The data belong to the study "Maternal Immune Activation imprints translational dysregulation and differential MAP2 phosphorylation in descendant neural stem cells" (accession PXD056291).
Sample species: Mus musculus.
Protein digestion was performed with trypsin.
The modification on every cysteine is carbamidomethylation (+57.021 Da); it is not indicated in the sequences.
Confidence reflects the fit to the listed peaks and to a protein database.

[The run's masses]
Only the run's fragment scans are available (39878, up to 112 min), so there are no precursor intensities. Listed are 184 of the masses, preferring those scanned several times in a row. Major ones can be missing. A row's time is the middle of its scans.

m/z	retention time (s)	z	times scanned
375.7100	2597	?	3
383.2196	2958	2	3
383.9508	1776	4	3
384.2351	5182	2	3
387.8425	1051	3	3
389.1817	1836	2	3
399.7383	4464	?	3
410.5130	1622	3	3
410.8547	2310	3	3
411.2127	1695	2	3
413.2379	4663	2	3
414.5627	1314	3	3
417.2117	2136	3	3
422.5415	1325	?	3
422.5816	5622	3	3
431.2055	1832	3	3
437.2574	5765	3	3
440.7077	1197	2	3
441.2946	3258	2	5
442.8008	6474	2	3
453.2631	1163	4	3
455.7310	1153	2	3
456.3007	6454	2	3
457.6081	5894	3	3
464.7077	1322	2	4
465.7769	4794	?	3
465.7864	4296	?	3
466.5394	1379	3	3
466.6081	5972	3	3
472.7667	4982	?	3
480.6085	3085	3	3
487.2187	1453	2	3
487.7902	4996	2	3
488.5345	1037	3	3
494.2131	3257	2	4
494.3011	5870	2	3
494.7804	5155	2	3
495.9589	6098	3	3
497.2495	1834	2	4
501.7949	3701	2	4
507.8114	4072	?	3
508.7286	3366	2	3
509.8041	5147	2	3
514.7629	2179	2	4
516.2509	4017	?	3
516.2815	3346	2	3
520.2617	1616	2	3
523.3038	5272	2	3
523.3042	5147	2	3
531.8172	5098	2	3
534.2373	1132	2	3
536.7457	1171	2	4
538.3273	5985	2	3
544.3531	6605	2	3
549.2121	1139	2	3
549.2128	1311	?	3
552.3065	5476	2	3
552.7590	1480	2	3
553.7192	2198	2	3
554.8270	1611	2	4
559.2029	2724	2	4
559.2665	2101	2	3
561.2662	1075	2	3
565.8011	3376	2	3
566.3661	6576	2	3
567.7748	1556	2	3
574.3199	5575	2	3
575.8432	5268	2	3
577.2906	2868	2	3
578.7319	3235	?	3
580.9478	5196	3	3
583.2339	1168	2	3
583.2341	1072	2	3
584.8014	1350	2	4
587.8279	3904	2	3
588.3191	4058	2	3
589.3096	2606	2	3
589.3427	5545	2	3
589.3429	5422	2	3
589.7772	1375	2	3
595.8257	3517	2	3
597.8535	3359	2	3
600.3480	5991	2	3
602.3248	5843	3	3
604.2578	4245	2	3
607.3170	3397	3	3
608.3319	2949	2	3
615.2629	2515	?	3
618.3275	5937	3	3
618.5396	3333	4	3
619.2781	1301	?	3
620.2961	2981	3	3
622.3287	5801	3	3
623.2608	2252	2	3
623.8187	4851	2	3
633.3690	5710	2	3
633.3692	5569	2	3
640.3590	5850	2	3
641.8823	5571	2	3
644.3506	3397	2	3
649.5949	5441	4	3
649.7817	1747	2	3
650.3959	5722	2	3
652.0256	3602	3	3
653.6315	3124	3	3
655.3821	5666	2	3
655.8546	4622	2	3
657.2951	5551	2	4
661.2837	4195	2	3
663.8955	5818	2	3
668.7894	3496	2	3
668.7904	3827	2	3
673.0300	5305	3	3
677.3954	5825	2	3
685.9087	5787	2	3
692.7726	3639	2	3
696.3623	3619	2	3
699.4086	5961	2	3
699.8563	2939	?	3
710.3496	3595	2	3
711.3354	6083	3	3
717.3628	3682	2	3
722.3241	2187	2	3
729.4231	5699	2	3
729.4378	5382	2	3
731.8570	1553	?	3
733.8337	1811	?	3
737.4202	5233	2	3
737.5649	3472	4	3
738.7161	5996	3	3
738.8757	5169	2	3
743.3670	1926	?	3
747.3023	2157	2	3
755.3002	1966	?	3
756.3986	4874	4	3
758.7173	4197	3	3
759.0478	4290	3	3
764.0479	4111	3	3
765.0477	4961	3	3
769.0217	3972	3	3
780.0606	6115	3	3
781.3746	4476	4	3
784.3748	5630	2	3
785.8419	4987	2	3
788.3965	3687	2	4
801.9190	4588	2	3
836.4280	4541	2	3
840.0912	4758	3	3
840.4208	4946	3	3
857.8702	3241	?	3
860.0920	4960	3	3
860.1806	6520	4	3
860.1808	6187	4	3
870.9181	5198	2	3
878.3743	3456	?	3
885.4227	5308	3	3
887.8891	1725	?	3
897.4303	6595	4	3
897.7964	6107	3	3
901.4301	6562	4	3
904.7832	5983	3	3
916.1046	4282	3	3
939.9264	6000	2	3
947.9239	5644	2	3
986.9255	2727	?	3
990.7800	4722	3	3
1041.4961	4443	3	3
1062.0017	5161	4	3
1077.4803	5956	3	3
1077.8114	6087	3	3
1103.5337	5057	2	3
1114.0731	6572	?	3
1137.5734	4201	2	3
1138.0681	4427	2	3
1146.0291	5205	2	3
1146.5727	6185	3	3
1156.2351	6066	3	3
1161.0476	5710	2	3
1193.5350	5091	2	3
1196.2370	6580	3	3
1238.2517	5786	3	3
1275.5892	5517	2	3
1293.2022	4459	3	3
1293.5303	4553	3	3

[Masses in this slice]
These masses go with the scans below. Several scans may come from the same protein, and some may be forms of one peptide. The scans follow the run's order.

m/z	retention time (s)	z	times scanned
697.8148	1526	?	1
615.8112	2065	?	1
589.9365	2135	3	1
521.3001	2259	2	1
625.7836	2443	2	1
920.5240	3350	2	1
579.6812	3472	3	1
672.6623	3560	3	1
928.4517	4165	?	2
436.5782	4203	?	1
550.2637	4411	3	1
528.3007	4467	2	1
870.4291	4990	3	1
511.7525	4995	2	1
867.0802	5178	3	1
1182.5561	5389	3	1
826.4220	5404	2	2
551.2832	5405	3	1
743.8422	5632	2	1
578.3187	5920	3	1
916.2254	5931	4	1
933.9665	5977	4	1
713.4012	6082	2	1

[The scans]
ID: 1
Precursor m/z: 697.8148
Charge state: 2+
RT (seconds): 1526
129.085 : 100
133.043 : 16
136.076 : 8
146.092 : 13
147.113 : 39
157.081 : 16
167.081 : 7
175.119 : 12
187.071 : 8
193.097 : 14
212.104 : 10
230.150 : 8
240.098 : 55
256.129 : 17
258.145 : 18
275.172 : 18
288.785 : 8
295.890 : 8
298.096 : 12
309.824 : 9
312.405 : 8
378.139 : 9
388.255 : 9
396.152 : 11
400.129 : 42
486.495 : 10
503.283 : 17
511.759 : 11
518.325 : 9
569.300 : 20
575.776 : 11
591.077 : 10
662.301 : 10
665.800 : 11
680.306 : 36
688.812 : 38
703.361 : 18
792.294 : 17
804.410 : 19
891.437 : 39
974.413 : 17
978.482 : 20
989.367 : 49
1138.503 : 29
Likeliest peptide: QQCSSTAEDLQK (prob. 0.99)
Ions assigned: 147.113 (y1); 275.172 (y2); 388.255 (y3); 503.283 (y4); 703.361 (y6); 804.410 (y7); 891.437 (y8); 978.482 (y9); 1138.503 (y10); 258.145 (y2-NH3); 240.098 (b2-NH3); 400.129 (b3-NH3); 989.367 (b9-H2O); 688.812 (precursor-H2O(2+)); 133.043 (C(cam) immonium)

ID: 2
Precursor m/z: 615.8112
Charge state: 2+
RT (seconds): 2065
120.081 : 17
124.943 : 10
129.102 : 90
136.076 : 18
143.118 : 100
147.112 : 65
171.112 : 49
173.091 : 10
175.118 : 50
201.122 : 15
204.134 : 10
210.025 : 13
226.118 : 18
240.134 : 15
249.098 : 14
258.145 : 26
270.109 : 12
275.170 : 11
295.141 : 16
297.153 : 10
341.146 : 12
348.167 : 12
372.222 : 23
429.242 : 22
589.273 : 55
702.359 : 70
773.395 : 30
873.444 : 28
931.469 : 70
Likeliest peptide: AVEGTALCGPQK (prob. 0.99)
Ions assigned: 147.112 (y1); 275.170 (y2); 372.222 (y3); 429.242 (y4); 589.273 (y5); 702.359 (y6); 773.395 (y7); 931.469 (y9); 171.112 (b2); 129.102 (y1-H2O); 258.145 (y2-NH3); 143.118 (a2); 173.091 (int TA); 226.118 (int PQ)

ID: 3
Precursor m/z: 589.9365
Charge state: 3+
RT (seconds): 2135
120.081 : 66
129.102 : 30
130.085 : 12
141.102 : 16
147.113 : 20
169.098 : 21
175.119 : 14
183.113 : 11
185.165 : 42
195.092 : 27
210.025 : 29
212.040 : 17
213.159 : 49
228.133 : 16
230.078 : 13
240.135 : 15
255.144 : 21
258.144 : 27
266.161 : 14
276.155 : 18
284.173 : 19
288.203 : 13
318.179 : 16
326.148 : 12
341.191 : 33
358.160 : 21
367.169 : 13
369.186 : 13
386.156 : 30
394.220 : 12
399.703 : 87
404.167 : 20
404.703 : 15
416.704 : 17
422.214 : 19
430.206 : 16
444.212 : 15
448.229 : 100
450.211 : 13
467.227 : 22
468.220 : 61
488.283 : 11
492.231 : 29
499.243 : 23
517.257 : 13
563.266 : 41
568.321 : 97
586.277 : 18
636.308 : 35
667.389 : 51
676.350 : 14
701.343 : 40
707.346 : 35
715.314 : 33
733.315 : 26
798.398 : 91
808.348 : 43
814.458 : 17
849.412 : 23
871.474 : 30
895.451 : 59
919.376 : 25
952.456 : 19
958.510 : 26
Likeliest peptide: EHHLSEVQNMASEEK (prob. 0.99)
Ions assigned: 147.113 (y1); 276.155 (y2); 492.231 (y4); 563.266 (y5); 808.348 (y7); 404.167 (b3); 517.257 (b4); 733.315 (b6); 367.169 (b6(2+)); 416.704 (b7(2+)); 129.102 (y1-H2O); 130.085 (y1-NH3); 258.144 (y2-H2O); 919.376 (y8-NH3); 386.156 (b3-H2O); 499.243 (b4-H2O); 586.277 (b5-H2O); 715.314 (b6-H2O); 358.160 (b6-H2O(2+)); 444.212 (int SEVQ); 467.227 (int HLSE)
Probably mixed in: TSHAAPAATSGFVGAVGHK, 3+, precursor 589.30. Ions: 284.173 (y2); 326.148 (b3); 341.191 (y3); 468.220 (b5); 568.321 (y6); 636.308 (b7); 667.389 (y7); 707.346 (b8); 814.458 (y8); 871.474 (y9); 958.510 (y10)

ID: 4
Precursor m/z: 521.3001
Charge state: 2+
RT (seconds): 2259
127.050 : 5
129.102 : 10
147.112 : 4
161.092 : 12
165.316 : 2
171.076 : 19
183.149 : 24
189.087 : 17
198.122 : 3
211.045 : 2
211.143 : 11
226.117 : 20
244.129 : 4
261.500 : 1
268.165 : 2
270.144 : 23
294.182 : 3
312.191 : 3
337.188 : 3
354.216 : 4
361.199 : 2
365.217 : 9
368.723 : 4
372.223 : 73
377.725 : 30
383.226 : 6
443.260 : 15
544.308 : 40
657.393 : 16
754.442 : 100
Likeliest peptide: TSVPLTAPQK (prob. 0.99)
Ions assigned: 147.112 (y1); 372.223 (y3); 443.260 (y4); 544.308 (y5); 657.393 (y6); 754.442 (y7); 377.725 (y7(2+)); 189.087 (b2); 129.102 (y1-H2O); 354.216 (y3-H2O); 368.723 (y7-H2O(2+)); 171.076 (b2-H2O); 270.144 (b3-H2O); 161.092 (a2); 183.149 (int PL-CO); 198.122 (int PQ-CO); 211.143 (int PL); 226.117 (int PQ); 294.182 (int PLT-H2O); 312.191 (int PLT); 383.226 (int PLTA)

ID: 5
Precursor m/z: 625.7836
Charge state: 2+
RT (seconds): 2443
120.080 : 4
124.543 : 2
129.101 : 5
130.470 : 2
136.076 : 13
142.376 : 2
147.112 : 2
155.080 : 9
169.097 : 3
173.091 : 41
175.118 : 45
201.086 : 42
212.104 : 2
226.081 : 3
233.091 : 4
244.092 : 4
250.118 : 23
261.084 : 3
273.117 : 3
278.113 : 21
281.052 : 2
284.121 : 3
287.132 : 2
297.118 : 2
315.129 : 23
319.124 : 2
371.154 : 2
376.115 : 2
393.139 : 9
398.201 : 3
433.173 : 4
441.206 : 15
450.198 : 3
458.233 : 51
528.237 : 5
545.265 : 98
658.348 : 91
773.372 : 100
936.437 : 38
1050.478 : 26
Likeliest peptide: AENYDISPADR (prob. 0.99)
Ions assigned: 175.118 (y1); 458.233 (y4); 545.265 (y5); 658.348 (y6); 773.372 (y7); 936.437 (y8); 1050.478 (y9); 201.086 (b2); 315.129 (b3); 273.117 (y2-NH3); 441.206 (y4-NH3); 528.237 (y5-NH3); 297.118 (b3-H2O); 173.091 (a2); 287.132 (a3); 169.097 (int PA); 226.081 (int EN-H2O); 244.092 (int EN); 250.118 (int NY-CO); 278.113 (int NY); 284.121 (int PAD); 371.154 (int SPAD); 393.139 (int NYD); 136.076 (Y immonium)

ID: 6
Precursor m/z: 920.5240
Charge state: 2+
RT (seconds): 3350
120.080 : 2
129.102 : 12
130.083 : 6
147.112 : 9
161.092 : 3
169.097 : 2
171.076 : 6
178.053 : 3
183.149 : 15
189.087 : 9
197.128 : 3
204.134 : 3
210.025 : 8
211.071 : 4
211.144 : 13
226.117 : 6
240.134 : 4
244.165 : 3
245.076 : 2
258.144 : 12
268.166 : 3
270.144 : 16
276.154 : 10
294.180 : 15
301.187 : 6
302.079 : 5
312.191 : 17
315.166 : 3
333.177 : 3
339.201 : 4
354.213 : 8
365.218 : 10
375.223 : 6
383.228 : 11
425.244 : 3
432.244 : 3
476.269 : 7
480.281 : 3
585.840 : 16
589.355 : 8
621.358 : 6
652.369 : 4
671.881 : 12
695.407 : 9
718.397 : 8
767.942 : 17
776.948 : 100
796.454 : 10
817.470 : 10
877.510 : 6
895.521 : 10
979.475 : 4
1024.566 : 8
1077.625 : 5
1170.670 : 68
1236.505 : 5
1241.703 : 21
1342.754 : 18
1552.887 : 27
Compared with scan 4, this peptide measures about 798.45 Da heavier. The peaks in common include scan 4's b2 and y1. Moved by the same mass, divided by the ion's charge: scan 4's y3 to 1170.670 (y10 here), y4 to 1241.703 (y11 here), y5 to 1342.754 (y12 here), y7 to 1552.887 (y14 here), y7(2+) to 776.948 (y14(2+) here).
Likeliest peptide: TSVPLTAPQKVELTVEK (prob. 0.99)
Ions assigned: 147.112 (y1); 276.154 (y2); 375.223 (y3); 476.269 (y4); 589.355 (y5); 718.397 (y6); 817.470 (y7); 1170.670 (y10); 585.840 (y10(2+)); 1241.703 (y11); 621.358 (y11(2+)); 1342.754 (y12); 671.881 (y12(2+)); 1552.887 (y14); 776.948 (y14(2+)); 189.087 (b2); 129.102 (y1-H2O); 258.144 (y2-H2O); 767.942 (y14-H2O(2+)); 171.076 (b2-H2O); 270.144 (b3-H2O); 480.281 (b5-H2O); 652.369 (b7-H2O); 161.092 (a2); 169.097 (int AP); 183.149 (int PL-CO); 197.128 (int VP); 211.144 (int PL); 226.117 (int PQ); 294.180 (int PLT-H2O); 312.191 (int PLT); 354.213 (int PQK); 383.228 (int PLTA); 695.407 (int PQKVEL)

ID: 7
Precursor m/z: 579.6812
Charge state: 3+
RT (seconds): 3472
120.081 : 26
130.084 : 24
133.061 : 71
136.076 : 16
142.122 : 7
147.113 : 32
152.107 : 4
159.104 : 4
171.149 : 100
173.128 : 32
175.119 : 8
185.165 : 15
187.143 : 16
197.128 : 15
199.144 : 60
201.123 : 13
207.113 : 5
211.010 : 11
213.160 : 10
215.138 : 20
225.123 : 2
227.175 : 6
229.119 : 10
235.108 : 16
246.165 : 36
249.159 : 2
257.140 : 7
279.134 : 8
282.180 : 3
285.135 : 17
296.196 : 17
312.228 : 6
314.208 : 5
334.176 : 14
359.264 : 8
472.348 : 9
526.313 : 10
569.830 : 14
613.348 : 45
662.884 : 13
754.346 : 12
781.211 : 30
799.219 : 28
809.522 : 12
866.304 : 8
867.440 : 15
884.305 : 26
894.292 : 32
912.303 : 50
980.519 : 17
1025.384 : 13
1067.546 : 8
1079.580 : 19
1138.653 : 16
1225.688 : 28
Likeliest peptide: VVLTVSSGGQHTVLLVK (prob. 0.99)
Ions assigned: 147.113 (y1); 359.264 (y3); 472.348 (y4); 809.522 (y7); 526.313 (y10(2+)); 1138.653 (y11); 569.830 (y11(2+)); 1225.688 (y12); 613.348 (y12(2+)); 662.884 (y13(2+)); 199.144 (b2); 312.228 (b3); 130.084 (y1-NH3); 171.149 (a2); 296.196 (int VLT-H2O); 314.208 (int VLT)

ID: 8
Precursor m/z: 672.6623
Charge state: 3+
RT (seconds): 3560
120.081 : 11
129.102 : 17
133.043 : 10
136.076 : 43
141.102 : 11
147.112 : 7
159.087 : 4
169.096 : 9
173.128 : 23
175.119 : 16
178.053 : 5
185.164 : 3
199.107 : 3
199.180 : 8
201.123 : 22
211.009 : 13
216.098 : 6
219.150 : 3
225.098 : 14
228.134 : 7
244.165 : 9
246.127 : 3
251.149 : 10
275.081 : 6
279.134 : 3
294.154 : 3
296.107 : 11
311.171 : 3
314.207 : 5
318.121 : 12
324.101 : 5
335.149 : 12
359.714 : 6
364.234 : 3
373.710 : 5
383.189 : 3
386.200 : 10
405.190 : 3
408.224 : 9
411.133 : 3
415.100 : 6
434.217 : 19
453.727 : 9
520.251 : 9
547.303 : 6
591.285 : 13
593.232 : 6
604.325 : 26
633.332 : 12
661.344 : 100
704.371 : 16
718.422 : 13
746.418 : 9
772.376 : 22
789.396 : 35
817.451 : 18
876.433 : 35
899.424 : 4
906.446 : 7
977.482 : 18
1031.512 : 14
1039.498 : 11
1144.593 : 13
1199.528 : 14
Likeliest peptide: APEGVHLICYSQGGLVCR (prob. 0.99)
Ions assigned: 175.119 (y1); 335.149 (y2); 434.217 (y3); 547.303 (y4); 604.325 (y5); 661.344 (y6); 789.396 (y7); 876.433 (y8); 1039.498 (y9); 520.251 (y9(2+)); 1199.528 (y10); 169.096 (b2); 591.285 (b6); 704.371 (b7); 817.451 (b8); 977.482 (b9); 318.121 (y2-NH3); 294.154 (y5-NH3(2+)); 772.376 (y7-NH3); 141.102 (a2); 216.098 (int SQ); 228.134 (int GGL); 251.149 (int HL); 296.107 (int CY-CO); 324.101 (int CY); 364.234 (int HLI); 383.189 (int PEGV); 411.133 (int CYS); 633.332 (int PEGVHL); 133.043 (C(cam) immonium); 136.076 (Y immonium)

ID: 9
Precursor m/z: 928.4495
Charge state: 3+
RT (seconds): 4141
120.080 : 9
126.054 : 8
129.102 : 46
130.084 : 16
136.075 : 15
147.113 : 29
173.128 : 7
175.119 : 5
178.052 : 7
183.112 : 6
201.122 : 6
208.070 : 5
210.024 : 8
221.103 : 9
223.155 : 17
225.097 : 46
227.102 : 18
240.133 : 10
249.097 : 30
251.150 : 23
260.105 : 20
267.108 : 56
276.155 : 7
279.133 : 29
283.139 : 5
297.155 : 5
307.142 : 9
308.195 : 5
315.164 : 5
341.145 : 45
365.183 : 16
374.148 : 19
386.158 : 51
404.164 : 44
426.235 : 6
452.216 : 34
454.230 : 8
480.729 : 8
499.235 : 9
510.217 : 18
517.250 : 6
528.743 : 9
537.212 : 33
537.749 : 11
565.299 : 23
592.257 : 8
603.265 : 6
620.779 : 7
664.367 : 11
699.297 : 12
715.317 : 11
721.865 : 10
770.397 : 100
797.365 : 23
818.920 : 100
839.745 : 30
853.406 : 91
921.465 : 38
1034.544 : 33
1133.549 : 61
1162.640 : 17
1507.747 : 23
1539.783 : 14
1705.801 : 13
Relative to scan 3, the neutral mass is about 1015.54 Da heavier. The peaks in common include that scan's b3, b4 and y1. Shifted by that mass: that scan's y4 to 1507.747 (y13 here).
Likeliest peptide: EHHLSEVQNMASEEKLEQVLSSMK (prob. 0.99)
Ions assigned: 147.113 (y1); 365.183 (y3); 452.216 (y4); 565.299 (y5); 664.367 (y6); 921.465 (y8); 1034.544 (y9); 1162.640 (y10); 1507.747 (y13); 839.745 (y22(3+)); 267.108 (b2); 404.164 (b3); 517.250 (b4); 480.729 (b8(2+)); 537.749 (b9(2+)); 603.265 (b10(2+)); 129.102 (y1-H2O); 130.084 (y1-NH3); 249.097 (b2-H2O); 386.158 (b3-H2O); 499.235 (b4-H2O); 715.317 (b6-H2O); 528.743 (b9-H2O(2+)); 374.148 (int QNM)

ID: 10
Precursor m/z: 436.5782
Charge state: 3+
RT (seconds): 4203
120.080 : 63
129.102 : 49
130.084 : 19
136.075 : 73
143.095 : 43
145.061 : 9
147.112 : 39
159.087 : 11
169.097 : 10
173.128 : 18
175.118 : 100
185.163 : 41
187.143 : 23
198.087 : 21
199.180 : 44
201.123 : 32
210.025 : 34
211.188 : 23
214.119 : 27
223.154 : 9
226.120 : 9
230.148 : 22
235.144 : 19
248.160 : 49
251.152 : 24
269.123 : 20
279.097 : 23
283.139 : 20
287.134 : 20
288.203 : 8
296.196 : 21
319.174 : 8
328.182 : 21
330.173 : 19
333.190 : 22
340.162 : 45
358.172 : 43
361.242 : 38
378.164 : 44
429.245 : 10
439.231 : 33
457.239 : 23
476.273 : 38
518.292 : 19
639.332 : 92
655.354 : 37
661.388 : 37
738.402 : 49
Likeliest peptide: GSAAAVIVYDITK (prob. 0.99)
Ions assigned: 147.112 (y1); 248.160 (y2); 361.242 (y3); 476.273 (y4); 639.332 (y5); 738.402 (y6); 145.061 (b2); 287.134 (b4); 358.172 (b5); 457.239 (b6); 129.102 (y1-H2O); 130.084 (y1-NH3); 230.148 (y2-H2O); 198.087 (b3-H2O); 269.123 (b4-H2O); 340.162 (b5-H2O); 439.231 (b6-H2O); 429.245 (a6); 214.119 (int AAA); 279.097 (int YD); 378.164 (int VYD); 136.075 (Y immonium)

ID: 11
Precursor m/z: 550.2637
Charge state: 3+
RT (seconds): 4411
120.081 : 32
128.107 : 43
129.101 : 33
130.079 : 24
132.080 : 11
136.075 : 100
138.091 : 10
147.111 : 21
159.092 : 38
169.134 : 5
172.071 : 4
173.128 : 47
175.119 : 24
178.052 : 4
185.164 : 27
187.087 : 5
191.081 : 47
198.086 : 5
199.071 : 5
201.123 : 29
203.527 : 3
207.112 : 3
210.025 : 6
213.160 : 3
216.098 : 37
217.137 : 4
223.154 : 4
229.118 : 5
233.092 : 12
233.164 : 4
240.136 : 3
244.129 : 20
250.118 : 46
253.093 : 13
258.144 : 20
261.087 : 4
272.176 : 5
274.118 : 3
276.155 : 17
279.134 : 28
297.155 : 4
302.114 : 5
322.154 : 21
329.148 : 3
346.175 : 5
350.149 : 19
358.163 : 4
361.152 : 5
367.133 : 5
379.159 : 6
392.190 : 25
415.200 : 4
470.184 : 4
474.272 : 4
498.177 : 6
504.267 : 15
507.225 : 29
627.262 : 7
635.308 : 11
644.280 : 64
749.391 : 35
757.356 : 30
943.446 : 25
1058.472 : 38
Likeliest peptide: VTNYLDWIHDNMK (prob. 0.99)
Ions assigned: 147.111 (y1); 392.190 (y3); 507.225 (y4); 644.280 (y5); 757.356 (y6); 943.446 (y7); 1058.472 (y8); 201.123 (b2); 129.101 (y1-H2O); 627.262 (y5-NH3); 297.155 (b3-H2O); 173.128 (a2); 198.086 (int TN-H2O); 216.098 (int TN); 229.118 (int LD); 253.093 (int HD); 274.118 (int DW-CO); 302.114 (int DW); 361.152 (int TNY-H2O); 367.133 (int HDN); 379.159 (int TNY); 498.177 (int HDNM); 136.075 (Y immonium); 159.092 (W immonium)

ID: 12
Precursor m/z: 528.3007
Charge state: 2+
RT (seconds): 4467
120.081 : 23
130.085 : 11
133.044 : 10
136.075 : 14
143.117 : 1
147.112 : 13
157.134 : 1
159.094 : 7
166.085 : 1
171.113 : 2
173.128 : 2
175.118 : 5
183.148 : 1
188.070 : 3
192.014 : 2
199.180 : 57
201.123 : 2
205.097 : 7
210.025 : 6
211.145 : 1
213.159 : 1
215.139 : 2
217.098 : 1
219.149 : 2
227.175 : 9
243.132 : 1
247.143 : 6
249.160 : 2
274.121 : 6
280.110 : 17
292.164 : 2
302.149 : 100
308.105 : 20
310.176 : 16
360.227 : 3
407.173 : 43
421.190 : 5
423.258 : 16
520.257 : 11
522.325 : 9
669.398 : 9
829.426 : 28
Likeliest peptide: LLCFVLYK (prob. 0.99)
Ions assigned: 147.112 (y1); 310.176 (y2); 423.258 (y3); 522.325 (y4); 669.398 (y5); 829.426 (y6); 227.175 (b2); 130.085 (y1-NH3); 292.164 (y2-H2O); 199.180 (a2); 213.159 (int VL); 219.149 (int FV-CO); 247.143 (int FV); 274.121 (int LC); 280.110 (int CF-CO); 308.105 (int CF); 360.227 (int FVL); 407.173 (int CFV); 421.190 (int LCF); 520.257 (int LCFV); 120.081 (F immonium); 133.044 (C(cam) immonium); 136.075 (Y immonium)

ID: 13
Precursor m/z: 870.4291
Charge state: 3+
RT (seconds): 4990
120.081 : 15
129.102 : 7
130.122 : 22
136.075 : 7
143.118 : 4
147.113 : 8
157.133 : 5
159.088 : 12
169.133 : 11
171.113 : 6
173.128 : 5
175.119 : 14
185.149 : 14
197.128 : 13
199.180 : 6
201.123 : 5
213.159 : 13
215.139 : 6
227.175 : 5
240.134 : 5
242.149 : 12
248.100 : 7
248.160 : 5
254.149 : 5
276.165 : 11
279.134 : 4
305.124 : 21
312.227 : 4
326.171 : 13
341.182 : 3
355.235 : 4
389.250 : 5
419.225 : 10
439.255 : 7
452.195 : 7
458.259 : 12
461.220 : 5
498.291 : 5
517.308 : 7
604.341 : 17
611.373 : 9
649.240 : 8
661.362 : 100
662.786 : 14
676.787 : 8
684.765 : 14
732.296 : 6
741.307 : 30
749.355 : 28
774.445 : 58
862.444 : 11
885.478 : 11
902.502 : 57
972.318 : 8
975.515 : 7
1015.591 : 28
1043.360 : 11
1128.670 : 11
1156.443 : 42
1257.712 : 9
Likeliest peptide: IASCWNHDGDPVELLQIGSQLTR (prob. 0.99)
Ions assigned: 175.119 (y1); 276.165 (y2); 389.250 (y3); 517.308 (y4); 604.341 (y5); 661.362 (y6); 774.445 (y7); 902.502 (y8); 1015.591 (y9); 1128.670 (y10); 1257.712 (y11); 1156.443 (b10); 676.787 (b12(2+)); 741.307 (b13(2+)); 885.478 (y8-NH3); 862.444 (y16-NH3(2+)); 254.149 (b3-H2O); 732.296 (b13-H2O(2+)); 157.133 (a2); 143.118 (int IG-CO); 169.133 (int PV-CO); 171.113 (int IG); 197.128 (int PV); 199.180 (int LL-CO); 215.139 (int LT); 227.175 (int LL); 242.149 (int LQ); 326.171 (int PVE); 355.235 (int LLQ); 439.255 (int PVEL)

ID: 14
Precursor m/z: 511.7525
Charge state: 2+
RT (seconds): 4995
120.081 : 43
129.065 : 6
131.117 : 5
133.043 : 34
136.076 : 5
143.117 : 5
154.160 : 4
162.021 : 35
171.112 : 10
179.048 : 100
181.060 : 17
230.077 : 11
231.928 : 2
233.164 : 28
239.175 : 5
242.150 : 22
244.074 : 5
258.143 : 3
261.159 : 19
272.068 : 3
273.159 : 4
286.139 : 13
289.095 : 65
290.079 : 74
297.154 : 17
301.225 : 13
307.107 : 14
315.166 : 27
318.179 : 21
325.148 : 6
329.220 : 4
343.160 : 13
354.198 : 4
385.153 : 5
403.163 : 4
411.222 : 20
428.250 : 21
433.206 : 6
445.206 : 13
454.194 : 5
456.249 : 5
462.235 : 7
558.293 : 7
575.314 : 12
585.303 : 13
Likeliest peptide: LGDGLFLQC (prob. 0.99)
Ions assigned: 179.048 (y1); 307.107 (y2); 171.112 (b2); 286.139 (b3); 343.160 (b4); 456.249 (b5); 289.095 (y2-H2O); 290.079 (y2-NH3); 403.163 (y3-NH3); 325.148 (b4-H2O); 585.303 (b6-H2O); 143.117 (a2); 258.143 (a3); 315.166 (a4); 428.250 (a5); 230.077 (int GDG); 233.164 (int LF-CO); 242.150 (int LQ); 261.159 (int LF); 318.179 (int GLF); 433.206 (int DGLF); 120.081 (F immonium); 133.043 (C(cam) immonium)

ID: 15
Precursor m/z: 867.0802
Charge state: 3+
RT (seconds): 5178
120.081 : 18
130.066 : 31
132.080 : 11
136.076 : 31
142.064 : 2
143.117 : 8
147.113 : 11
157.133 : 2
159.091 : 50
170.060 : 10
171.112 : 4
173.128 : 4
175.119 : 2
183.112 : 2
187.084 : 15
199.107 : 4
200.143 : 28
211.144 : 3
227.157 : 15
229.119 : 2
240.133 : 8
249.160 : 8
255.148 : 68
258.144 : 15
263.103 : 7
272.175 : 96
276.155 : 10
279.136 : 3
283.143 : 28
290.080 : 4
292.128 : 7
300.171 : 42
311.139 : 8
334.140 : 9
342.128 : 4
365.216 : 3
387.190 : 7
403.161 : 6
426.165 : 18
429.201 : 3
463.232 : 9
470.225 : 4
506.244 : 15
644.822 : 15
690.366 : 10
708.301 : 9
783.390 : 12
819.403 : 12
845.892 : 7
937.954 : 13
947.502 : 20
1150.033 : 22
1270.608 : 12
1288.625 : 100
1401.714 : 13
Likeliest peptide: WLYFDALECLPEDKEALTEEK (prob. 0.99)
Ions assigned: 147.113 (y1); 276.155 (y2); 506.244 (y4); 690.366 (y6); 819.403 (y7); 947.502 (y8); 1288.625 (y11); 644.822 (y11(2+)); 1401.714 (y12); 845.892 (y14(2+)); 937.954 (y16(2+)); 300.171 (b2); 463.232 (b3); 258.144 (y2-H2O); 130.066 (y2-NH3(2+)); 387.190 (y3-H2O); 1270.608 (y11-H2O); 272.175 (a2); 211.144 (int LP); 263.103 (int FD); 283.143 (int YF-CO); 290.080 (int EC); 311.139 (int YF); 334.140 (int FDA); 342.128 (int PED); 403.161 (int LEC); 426.165 (int YFD); 470.225 (int PEDK); 120.081 (F immonium); 136.076 (Y immonium); 159.091 (W immonium)

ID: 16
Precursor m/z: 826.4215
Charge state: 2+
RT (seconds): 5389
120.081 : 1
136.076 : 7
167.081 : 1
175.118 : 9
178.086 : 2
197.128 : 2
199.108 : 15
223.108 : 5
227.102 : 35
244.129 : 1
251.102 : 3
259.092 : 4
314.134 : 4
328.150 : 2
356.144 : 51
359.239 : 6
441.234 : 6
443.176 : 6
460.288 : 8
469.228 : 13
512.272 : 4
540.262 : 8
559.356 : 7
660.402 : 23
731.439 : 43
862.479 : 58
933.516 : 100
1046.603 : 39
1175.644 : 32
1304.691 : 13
Likeliest peptide: YSPEEIAMATVTALR (prob. 0.99)
Ions assigned: 175.118 (y1); 359.239 (y3); 460.288 (y4); 559.356 (y5); 660.402 (y6); 731.439 (y7); 862.479 (y8); 933.516 (y9); 1046.603 (y10); 1175.644 (y11); 1304.691 (y12); 251.102 (b2); 223.108 (a2); 199.108 (int PE-CO); 227.102 (int PE); 259.092 (int EE); 314.134 (int SPE); 356.144 (int PEE); 443.176 (int SPEE); 469.228 (int PEEI); 540.262 (int PEEIA); 136.076 (Y immonium)

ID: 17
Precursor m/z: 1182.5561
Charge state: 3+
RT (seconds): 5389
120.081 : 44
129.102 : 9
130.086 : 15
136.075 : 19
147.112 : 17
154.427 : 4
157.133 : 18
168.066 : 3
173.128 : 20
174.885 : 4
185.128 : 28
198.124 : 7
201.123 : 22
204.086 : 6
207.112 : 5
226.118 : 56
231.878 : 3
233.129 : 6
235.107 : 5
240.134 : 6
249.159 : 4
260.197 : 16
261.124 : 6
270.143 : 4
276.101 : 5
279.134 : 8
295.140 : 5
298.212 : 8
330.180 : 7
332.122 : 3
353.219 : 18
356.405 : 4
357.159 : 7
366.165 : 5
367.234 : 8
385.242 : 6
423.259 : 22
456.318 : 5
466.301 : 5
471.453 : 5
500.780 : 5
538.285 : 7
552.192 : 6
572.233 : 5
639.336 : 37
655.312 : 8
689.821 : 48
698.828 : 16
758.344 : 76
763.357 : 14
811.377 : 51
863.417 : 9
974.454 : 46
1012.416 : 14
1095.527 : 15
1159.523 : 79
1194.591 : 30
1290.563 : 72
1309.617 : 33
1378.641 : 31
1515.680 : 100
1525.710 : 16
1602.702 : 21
Likeliest peptide: ALLSVMDNHNVDSFISLSSPQMGQYGDTDYLK (prob. 0.99)
Ions assigned: 147.112 (y1); 260.197 (y2); 423.259 (y3); 538.285 (y4); 639.336 (y5); 811.377 (y7); 1159.523 (y10); 1290.563 (y11); 1515.680 (y13); 758.344 (y13(2+)); 1602.702 (y14); 185.128 (b2); 298.212 (b3); 385.242 (b4); 1095.527 (b10); 1194.591 (b11); 1309.617 (b12); 655.312 (b12(2+)); 698.828 (b13(2+)); 129.102 (y1-H2O); 130.086 (y1-NH3); 367.234 (b4-H2O); 466.301 (b5-H2O); 1378.641 (b13-H2O); 689.821 (b13-H2O(2+)); 1525.710 (b14-H2O); 763.357 (b14-H2O(2+)); 863.417 (b16-H2O(2+)); 157.133 (a2); 173.128 (int LS-CO); 198.124 (int PQ-CO); 201.123 (int LS); 207.112 (int SF-CO); 226.118 (int PQ); 235.107 (int SF); 357.159 (int PQM); 120.081 (F immonium); 136.075 (Y immonium)

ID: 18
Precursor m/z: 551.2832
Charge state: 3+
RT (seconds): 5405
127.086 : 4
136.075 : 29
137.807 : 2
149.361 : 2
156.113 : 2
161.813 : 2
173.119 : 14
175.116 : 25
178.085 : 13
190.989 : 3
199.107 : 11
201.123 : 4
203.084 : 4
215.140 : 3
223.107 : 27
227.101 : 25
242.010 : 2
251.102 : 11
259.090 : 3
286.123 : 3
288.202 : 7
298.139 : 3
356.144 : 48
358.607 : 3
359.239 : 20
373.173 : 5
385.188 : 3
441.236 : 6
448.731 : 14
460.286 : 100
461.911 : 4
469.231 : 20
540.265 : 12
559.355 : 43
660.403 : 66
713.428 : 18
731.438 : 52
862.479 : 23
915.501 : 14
The same neutral mass as scan 16, at another charge and at about the same time. Shared peaks include that scan's b2, y1, y3, y4, y5, y6, y7 and y8.
Likeliest peptide: YSPEEIAMATVTALR (prob. 0.99)
Ions assigned: 175.116 (y1); 288.202 (y2); 359.239 (y3); 460.286 (y4); 559.355 (y5); 660.403 (y6); 731.438 (y7); 862.479 (y8); 251.102 (b2); 713.428 (y7-H2O); 915.501 (y9-H2O); 223.107 (a2); 199.107 (int PE-CO); 201.123 (int TV); 203.084 (int AM); 227.101 (int PE); 259.090 (int EE); 356.144 (int PEE); 469.231 (int PEEI); 540.265 (int PEEIA); 136.075 (Y immonium)

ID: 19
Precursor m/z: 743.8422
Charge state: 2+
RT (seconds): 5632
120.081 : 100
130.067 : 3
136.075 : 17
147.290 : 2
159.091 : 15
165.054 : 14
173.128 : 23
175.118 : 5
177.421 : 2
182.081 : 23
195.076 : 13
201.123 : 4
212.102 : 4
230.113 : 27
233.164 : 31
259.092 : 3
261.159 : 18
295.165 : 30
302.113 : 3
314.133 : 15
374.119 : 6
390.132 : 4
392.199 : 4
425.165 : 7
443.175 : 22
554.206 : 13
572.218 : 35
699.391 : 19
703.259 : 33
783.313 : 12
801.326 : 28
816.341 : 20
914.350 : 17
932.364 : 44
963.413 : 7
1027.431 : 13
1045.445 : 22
Likeliest peptide: TQPTDEEMLFIY (prob. 0.99)
Ions assigned: 182.081 (y1); 295.165 (y2); 230.113 (b2); 801.326 (b7); 932.364 (b8); 1045.445 (b9); 212.102 (b2-H2O); 783.313 (b7-H2O); 914.350 (b8-H2O); 1027.431 (b9-H2O); 233.164 (int LF-CO); 259.092 (int EE); 261.159 (int LF); 314.133 (int PTD); 374.119 (int DEE); 390.132 (int EEM); 392.199 (int MLF); 443.175 (int PTDE); 572.218 (int PTDEE); 703.259 (int PTDEEM); 120.081 (F immonium); 136.075 (Y immonium)

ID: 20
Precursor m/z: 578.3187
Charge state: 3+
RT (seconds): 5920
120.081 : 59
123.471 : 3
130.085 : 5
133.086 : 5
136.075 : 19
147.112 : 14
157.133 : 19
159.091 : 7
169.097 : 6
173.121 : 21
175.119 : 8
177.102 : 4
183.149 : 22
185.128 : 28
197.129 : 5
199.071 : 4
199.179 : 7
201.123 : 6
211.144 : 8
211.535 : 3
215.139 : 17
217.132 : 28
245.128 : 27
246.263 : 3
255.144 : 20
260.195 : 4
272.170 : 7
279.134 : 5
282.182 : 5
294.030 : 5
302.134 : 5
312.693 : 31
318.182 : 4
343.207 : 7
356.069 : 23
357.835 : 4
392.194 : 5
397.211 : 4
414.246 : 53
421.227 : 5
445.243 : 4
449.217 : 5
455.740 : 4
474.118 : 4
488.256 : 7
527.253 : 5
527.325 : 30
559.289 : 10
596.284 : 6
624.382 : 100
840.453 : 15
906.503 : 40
Likeliest peptide: LALPFFGFSEPLAAPR (prob. 0.99)
Ions assigned: 175.119 (y1); 272.170 (y2); 343.207 (y3); 414.246 (y4); 527.325 (y5); 624.382 (y6); 312.693 (y6(2+)); 840.453 (y8); 185.128 (b2); 255.144 (y2-NH3); 397.211 (y4-NH3); 157.133 (a2); 169.097 (int AP); 183.149 (int LP-CO); 211.144 (int LP); 217.132 (int PF-CO); 245.128 (int PF); 282.182 (int ALP); 392.194 (int PFF); 449.217 (int PFFG); 596.284 (int PFFGF); 120.081 (F immonium)

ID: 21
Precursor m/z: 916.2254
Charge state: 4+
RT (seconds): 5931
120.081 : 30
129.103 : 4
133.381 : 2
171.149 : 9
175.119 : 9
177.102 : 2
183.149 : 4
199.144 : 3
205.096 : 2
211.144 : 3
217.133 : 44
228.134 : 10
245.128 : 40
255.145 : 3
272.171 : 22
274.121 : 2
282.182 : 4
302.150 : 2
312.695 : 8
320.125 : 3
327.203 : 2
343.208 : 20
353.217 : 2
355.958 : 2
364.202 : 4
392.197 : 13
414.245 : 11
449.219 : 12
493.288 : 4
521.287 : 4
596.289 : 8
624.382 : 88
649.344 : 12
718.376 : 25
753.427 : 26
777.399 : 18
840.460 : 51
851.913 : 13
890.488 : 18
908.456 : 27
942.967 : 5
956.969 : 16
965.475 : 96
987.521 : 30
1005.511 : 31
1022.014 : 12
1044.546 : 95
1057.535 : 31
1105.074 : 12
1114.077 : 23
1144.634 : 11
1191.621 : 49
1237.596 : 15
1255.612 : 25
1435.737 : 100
Compared with scan 20, this peptide measures about 1928.94 Da heavier. The peaks in common include scan 20's y1, y2, y3, y4, y6, y6(2+) and y8.
Likeliest peptide: VVQGHQQLDSYKN[Deamidated]GFLNLALPFFGFSEPLAAPR (prob. 0.95)
Ions assigned: 175.119 (y1); 272.171 (y2); 343.208 (y3); 414.245 (y4); 624.382 (y6); 312.695 (y6(2+)); 753.427 (y7); 840.460 (y8); 987.521 (y9); 1044.546 (y10); 1191.621 (y11); 1435.737 (y13); 718.376 (y13(2+)); 199.144 (b2); 327.203 (b3); 521.287 (b5); 649.344 (b6); 777.399 (b7); 890.488 (b8); 1005.511 (b9); 1255.612 (b11); 851.913 (b15(2+)); 908.456 (b16(2+)); 965.475 (b17(2+)); 1022.014 (b18(2+)); 1057.535 (b19(2+)); 1114.077 (b20(2+)); 255.145 (y2-NH3); 1237.596 (b11-H2O); 956.969 (b17-NH3(2+)); 1105.074 (b20-H2O(2+)); 171.149 (a2); 493.288 (a5); 177.102 (int GF-CO); 183.149 (int LP-CO); 205.096 (int GF); 211.144 (int LP); 217.133 (int PF-CO); 228.134 (int VQ); 245.128 (int PF); 282.182 (int ALP); 320.125 (int N[Deamidated]GF); 353.217 (int PLAA); 392.197 (int PFF); 449.219 (int PFFG); 596.289 (int PFFGF); 120.081 (F immonium)

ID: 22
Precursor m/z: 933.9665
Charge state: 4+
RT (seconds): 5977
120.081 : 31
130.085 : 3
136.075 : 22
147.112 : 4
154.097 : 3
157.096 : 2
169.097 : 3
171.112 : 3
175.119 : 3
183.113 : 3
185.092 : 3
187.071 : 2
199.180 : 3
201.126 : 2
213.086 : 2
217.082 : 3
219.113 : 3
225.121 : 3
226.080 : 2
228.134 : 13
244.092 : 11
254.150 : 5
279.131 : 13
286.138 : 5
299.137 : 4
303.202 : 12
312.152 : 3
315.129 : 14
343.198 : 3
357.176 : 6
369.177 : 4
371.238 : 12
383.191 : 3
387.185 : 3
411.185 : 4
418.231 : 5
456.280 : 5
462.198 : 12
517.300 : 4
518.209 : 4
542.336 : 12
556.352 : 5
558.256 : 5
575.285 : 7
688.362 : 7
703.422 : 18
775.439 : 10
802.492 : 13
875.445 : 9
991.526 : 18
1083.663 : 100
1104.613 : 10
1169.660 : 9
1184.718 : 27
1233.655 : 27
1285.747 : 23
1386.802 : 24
Likeliest peptide: INEAFIEMATTEDAQAAVDYYTTTPALVFGKPVR (prob. 0.90)
Ions assigned: 175.119 (y1); 371.238 (y3); 556.352 (y5); 703.422 (y6); 802.492 (y7); 1083.663 (y10); 542.336 (y10(2+)); 1184.718 (y11); 1285.747 (y12); 1386.802 (y13); 775.439 (y14(2+)); 517.300 (y14(3+)); 228.134 (b2); 357.176 (b3); 575.285 (b5); 688.362 (b6); 411.185 (b4-NH3); 558.256 (b5-NH3); 169.097 (int PA); 171.112 (int AV); 187.071 (int DA); 219.113 (int AF); 226.080 (int NE-H2O); 244.092 (int NE); 286.138 (int AVD); 315.129 (int NEA); 462.198 (int NEAF); 120.081 (F immonium); 136.075 (Y immonium)

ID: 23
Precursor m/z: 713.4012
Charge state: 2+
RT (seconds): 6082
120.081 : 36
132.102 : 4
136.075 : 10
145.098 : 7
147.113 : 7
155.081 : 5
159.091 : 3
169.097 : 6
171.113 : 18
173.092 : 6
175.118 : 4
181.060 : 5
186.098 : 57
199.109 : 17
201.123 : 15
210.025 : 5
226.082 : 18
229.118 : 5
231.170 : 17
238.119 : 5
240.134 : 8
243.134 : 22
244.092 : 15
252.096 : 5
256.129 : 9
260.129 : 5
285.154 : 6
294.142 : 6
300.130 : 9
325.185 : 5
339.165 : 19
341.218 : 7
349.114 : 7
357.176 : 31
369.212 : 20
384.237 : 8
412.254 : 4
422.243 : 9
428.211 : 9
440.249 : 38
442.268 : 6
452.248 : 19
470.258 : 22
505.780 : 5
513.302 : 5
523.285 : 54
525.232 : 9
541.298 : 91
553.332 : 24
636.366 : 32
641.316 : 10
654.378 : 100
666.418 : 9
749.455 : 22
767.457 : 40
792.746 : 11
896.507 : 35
Likeliest peptide: TPSALAILENANVL (prob. 0.99)
Ions assigned: 132.102 (y1); 231.170 (y2); 199.109 (b2); 357.176 (b4); 470.258 (b5); 541.298 (b6); 654.378 (b7); 896.507 (b9); 339.165 (b4-H2O); 452.248 (b5-H2O); 523.285 (b6-H2O); 636.366 (b7-H2O); 749.455 (b8-H2O); 171.113 (a2); 442.268 (a5); 513.302 (a6); 226.082 (int EN-H2O); 238.119 (int PSA-H2O); 243.134 (int LE); 244.092 (int EN); 256.129 (int PSA); 285.154 (int ANV); 300.130 (int NAN); 369.212 (int PSAL); 428.211 (int LENA); 440.249 (int PSALA); 553.332 (int PSALAI)

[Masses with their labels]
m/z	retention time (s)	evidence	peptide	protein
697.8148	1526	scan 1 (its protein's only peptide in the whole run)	QQCSSTAEDLQK	Evi5l (rests on one peptide)
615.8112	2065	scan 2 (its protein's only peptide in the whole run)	AVEGTALCGPQK	Mettl15 (rests on one peptide)
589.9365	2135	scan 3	EHHLSEVQNMASEEK	Idh3b
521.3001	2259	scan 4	TSVPLTAPQK	Gm2a
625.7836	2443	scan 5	AENYDISPADR	Uba1
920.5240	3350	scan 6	TSVPLTAPQKVELTVEK	Gm2a
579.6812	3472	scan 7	VVLTVSSGGQHTVLLVK	Rcc1
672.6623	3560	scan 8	APEGVHLICYSQGGLVCR	Ppt2
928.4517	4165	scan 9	EHHLSEVQNMASEEKLEQVLSSMK	Idh3b
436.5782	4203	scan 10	GSAAAVIVYDITK	Rab31
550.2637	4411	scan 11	VTNYLDWIHDNMK	Plat
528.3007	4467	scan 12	LLCFVLYK	Maoa
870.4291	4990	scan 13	IASCWNHDGDPVELLQIGSQLTR	Pitrm1
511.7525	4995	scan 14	LGDGLFLQC	Idh3b (or a close relative)
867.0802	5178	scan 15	WLYFDALECLPEDKEALTEEK	Uba1
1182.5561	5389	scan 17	ALLSVMDNHNVDSFISLSSPQMGQYGDTDYLK	Ppt2
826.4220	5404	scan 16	YSPEEIAMATVTALR	Aldoc
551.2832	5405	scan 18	YSPEEIAMATVTALR	Aldoc
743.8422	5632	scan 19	TQPTDEEMLFIY	Dbi
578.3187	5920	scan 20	LALPFFGFSEPLAAPR	Uba1
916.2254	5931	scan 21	VVQGHQQLDSYKN[Deamidated]GFLNLALPFFGFSEPLAAPR	Uba1
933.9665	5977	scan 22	INEAFIEMATTEDAQAAVDYYTTTPALVFGKPVR	Matr3
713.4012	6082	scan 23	TPSALAILENANVL	Aldoc

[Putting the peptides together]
- Scans 3, 9 and 14: 3 peptides of Isocitrate dehydrogenase [NAD] subunit, mitochondrial (Idh3b, Q91VA7). These scans cover residues 81-104 and 223-231 of its 384 residues. 1 of the peptides could also come from a close relative.
- Scans 4 and 6: 2 peptides of Ganglioside GM2 activator (Gm2a, Q60648). These scans cover residues 72-88 of its 193 residues.
- Scans 5, 15, 20 and 21: 4 peptides of Ubiquitin-like modifier-activating enzyme 1 (Uba1, Q02053). These scans cover residues 423-443, 870-880 and 912-944 of its 1058 residues.
- Scans 8 and 17: 2 peptides of Lysosomal thioesterase PPT2 (Ppt2, O35448). These scans cover residues 101-150 of its 302 residues.
- Scans 16, 18 and 23: 2 peptides of Fructose-bisphosphate aldolase C (Aldoc, P05063). These scans cover residues 158-171 and 244-258 of its 363 residues.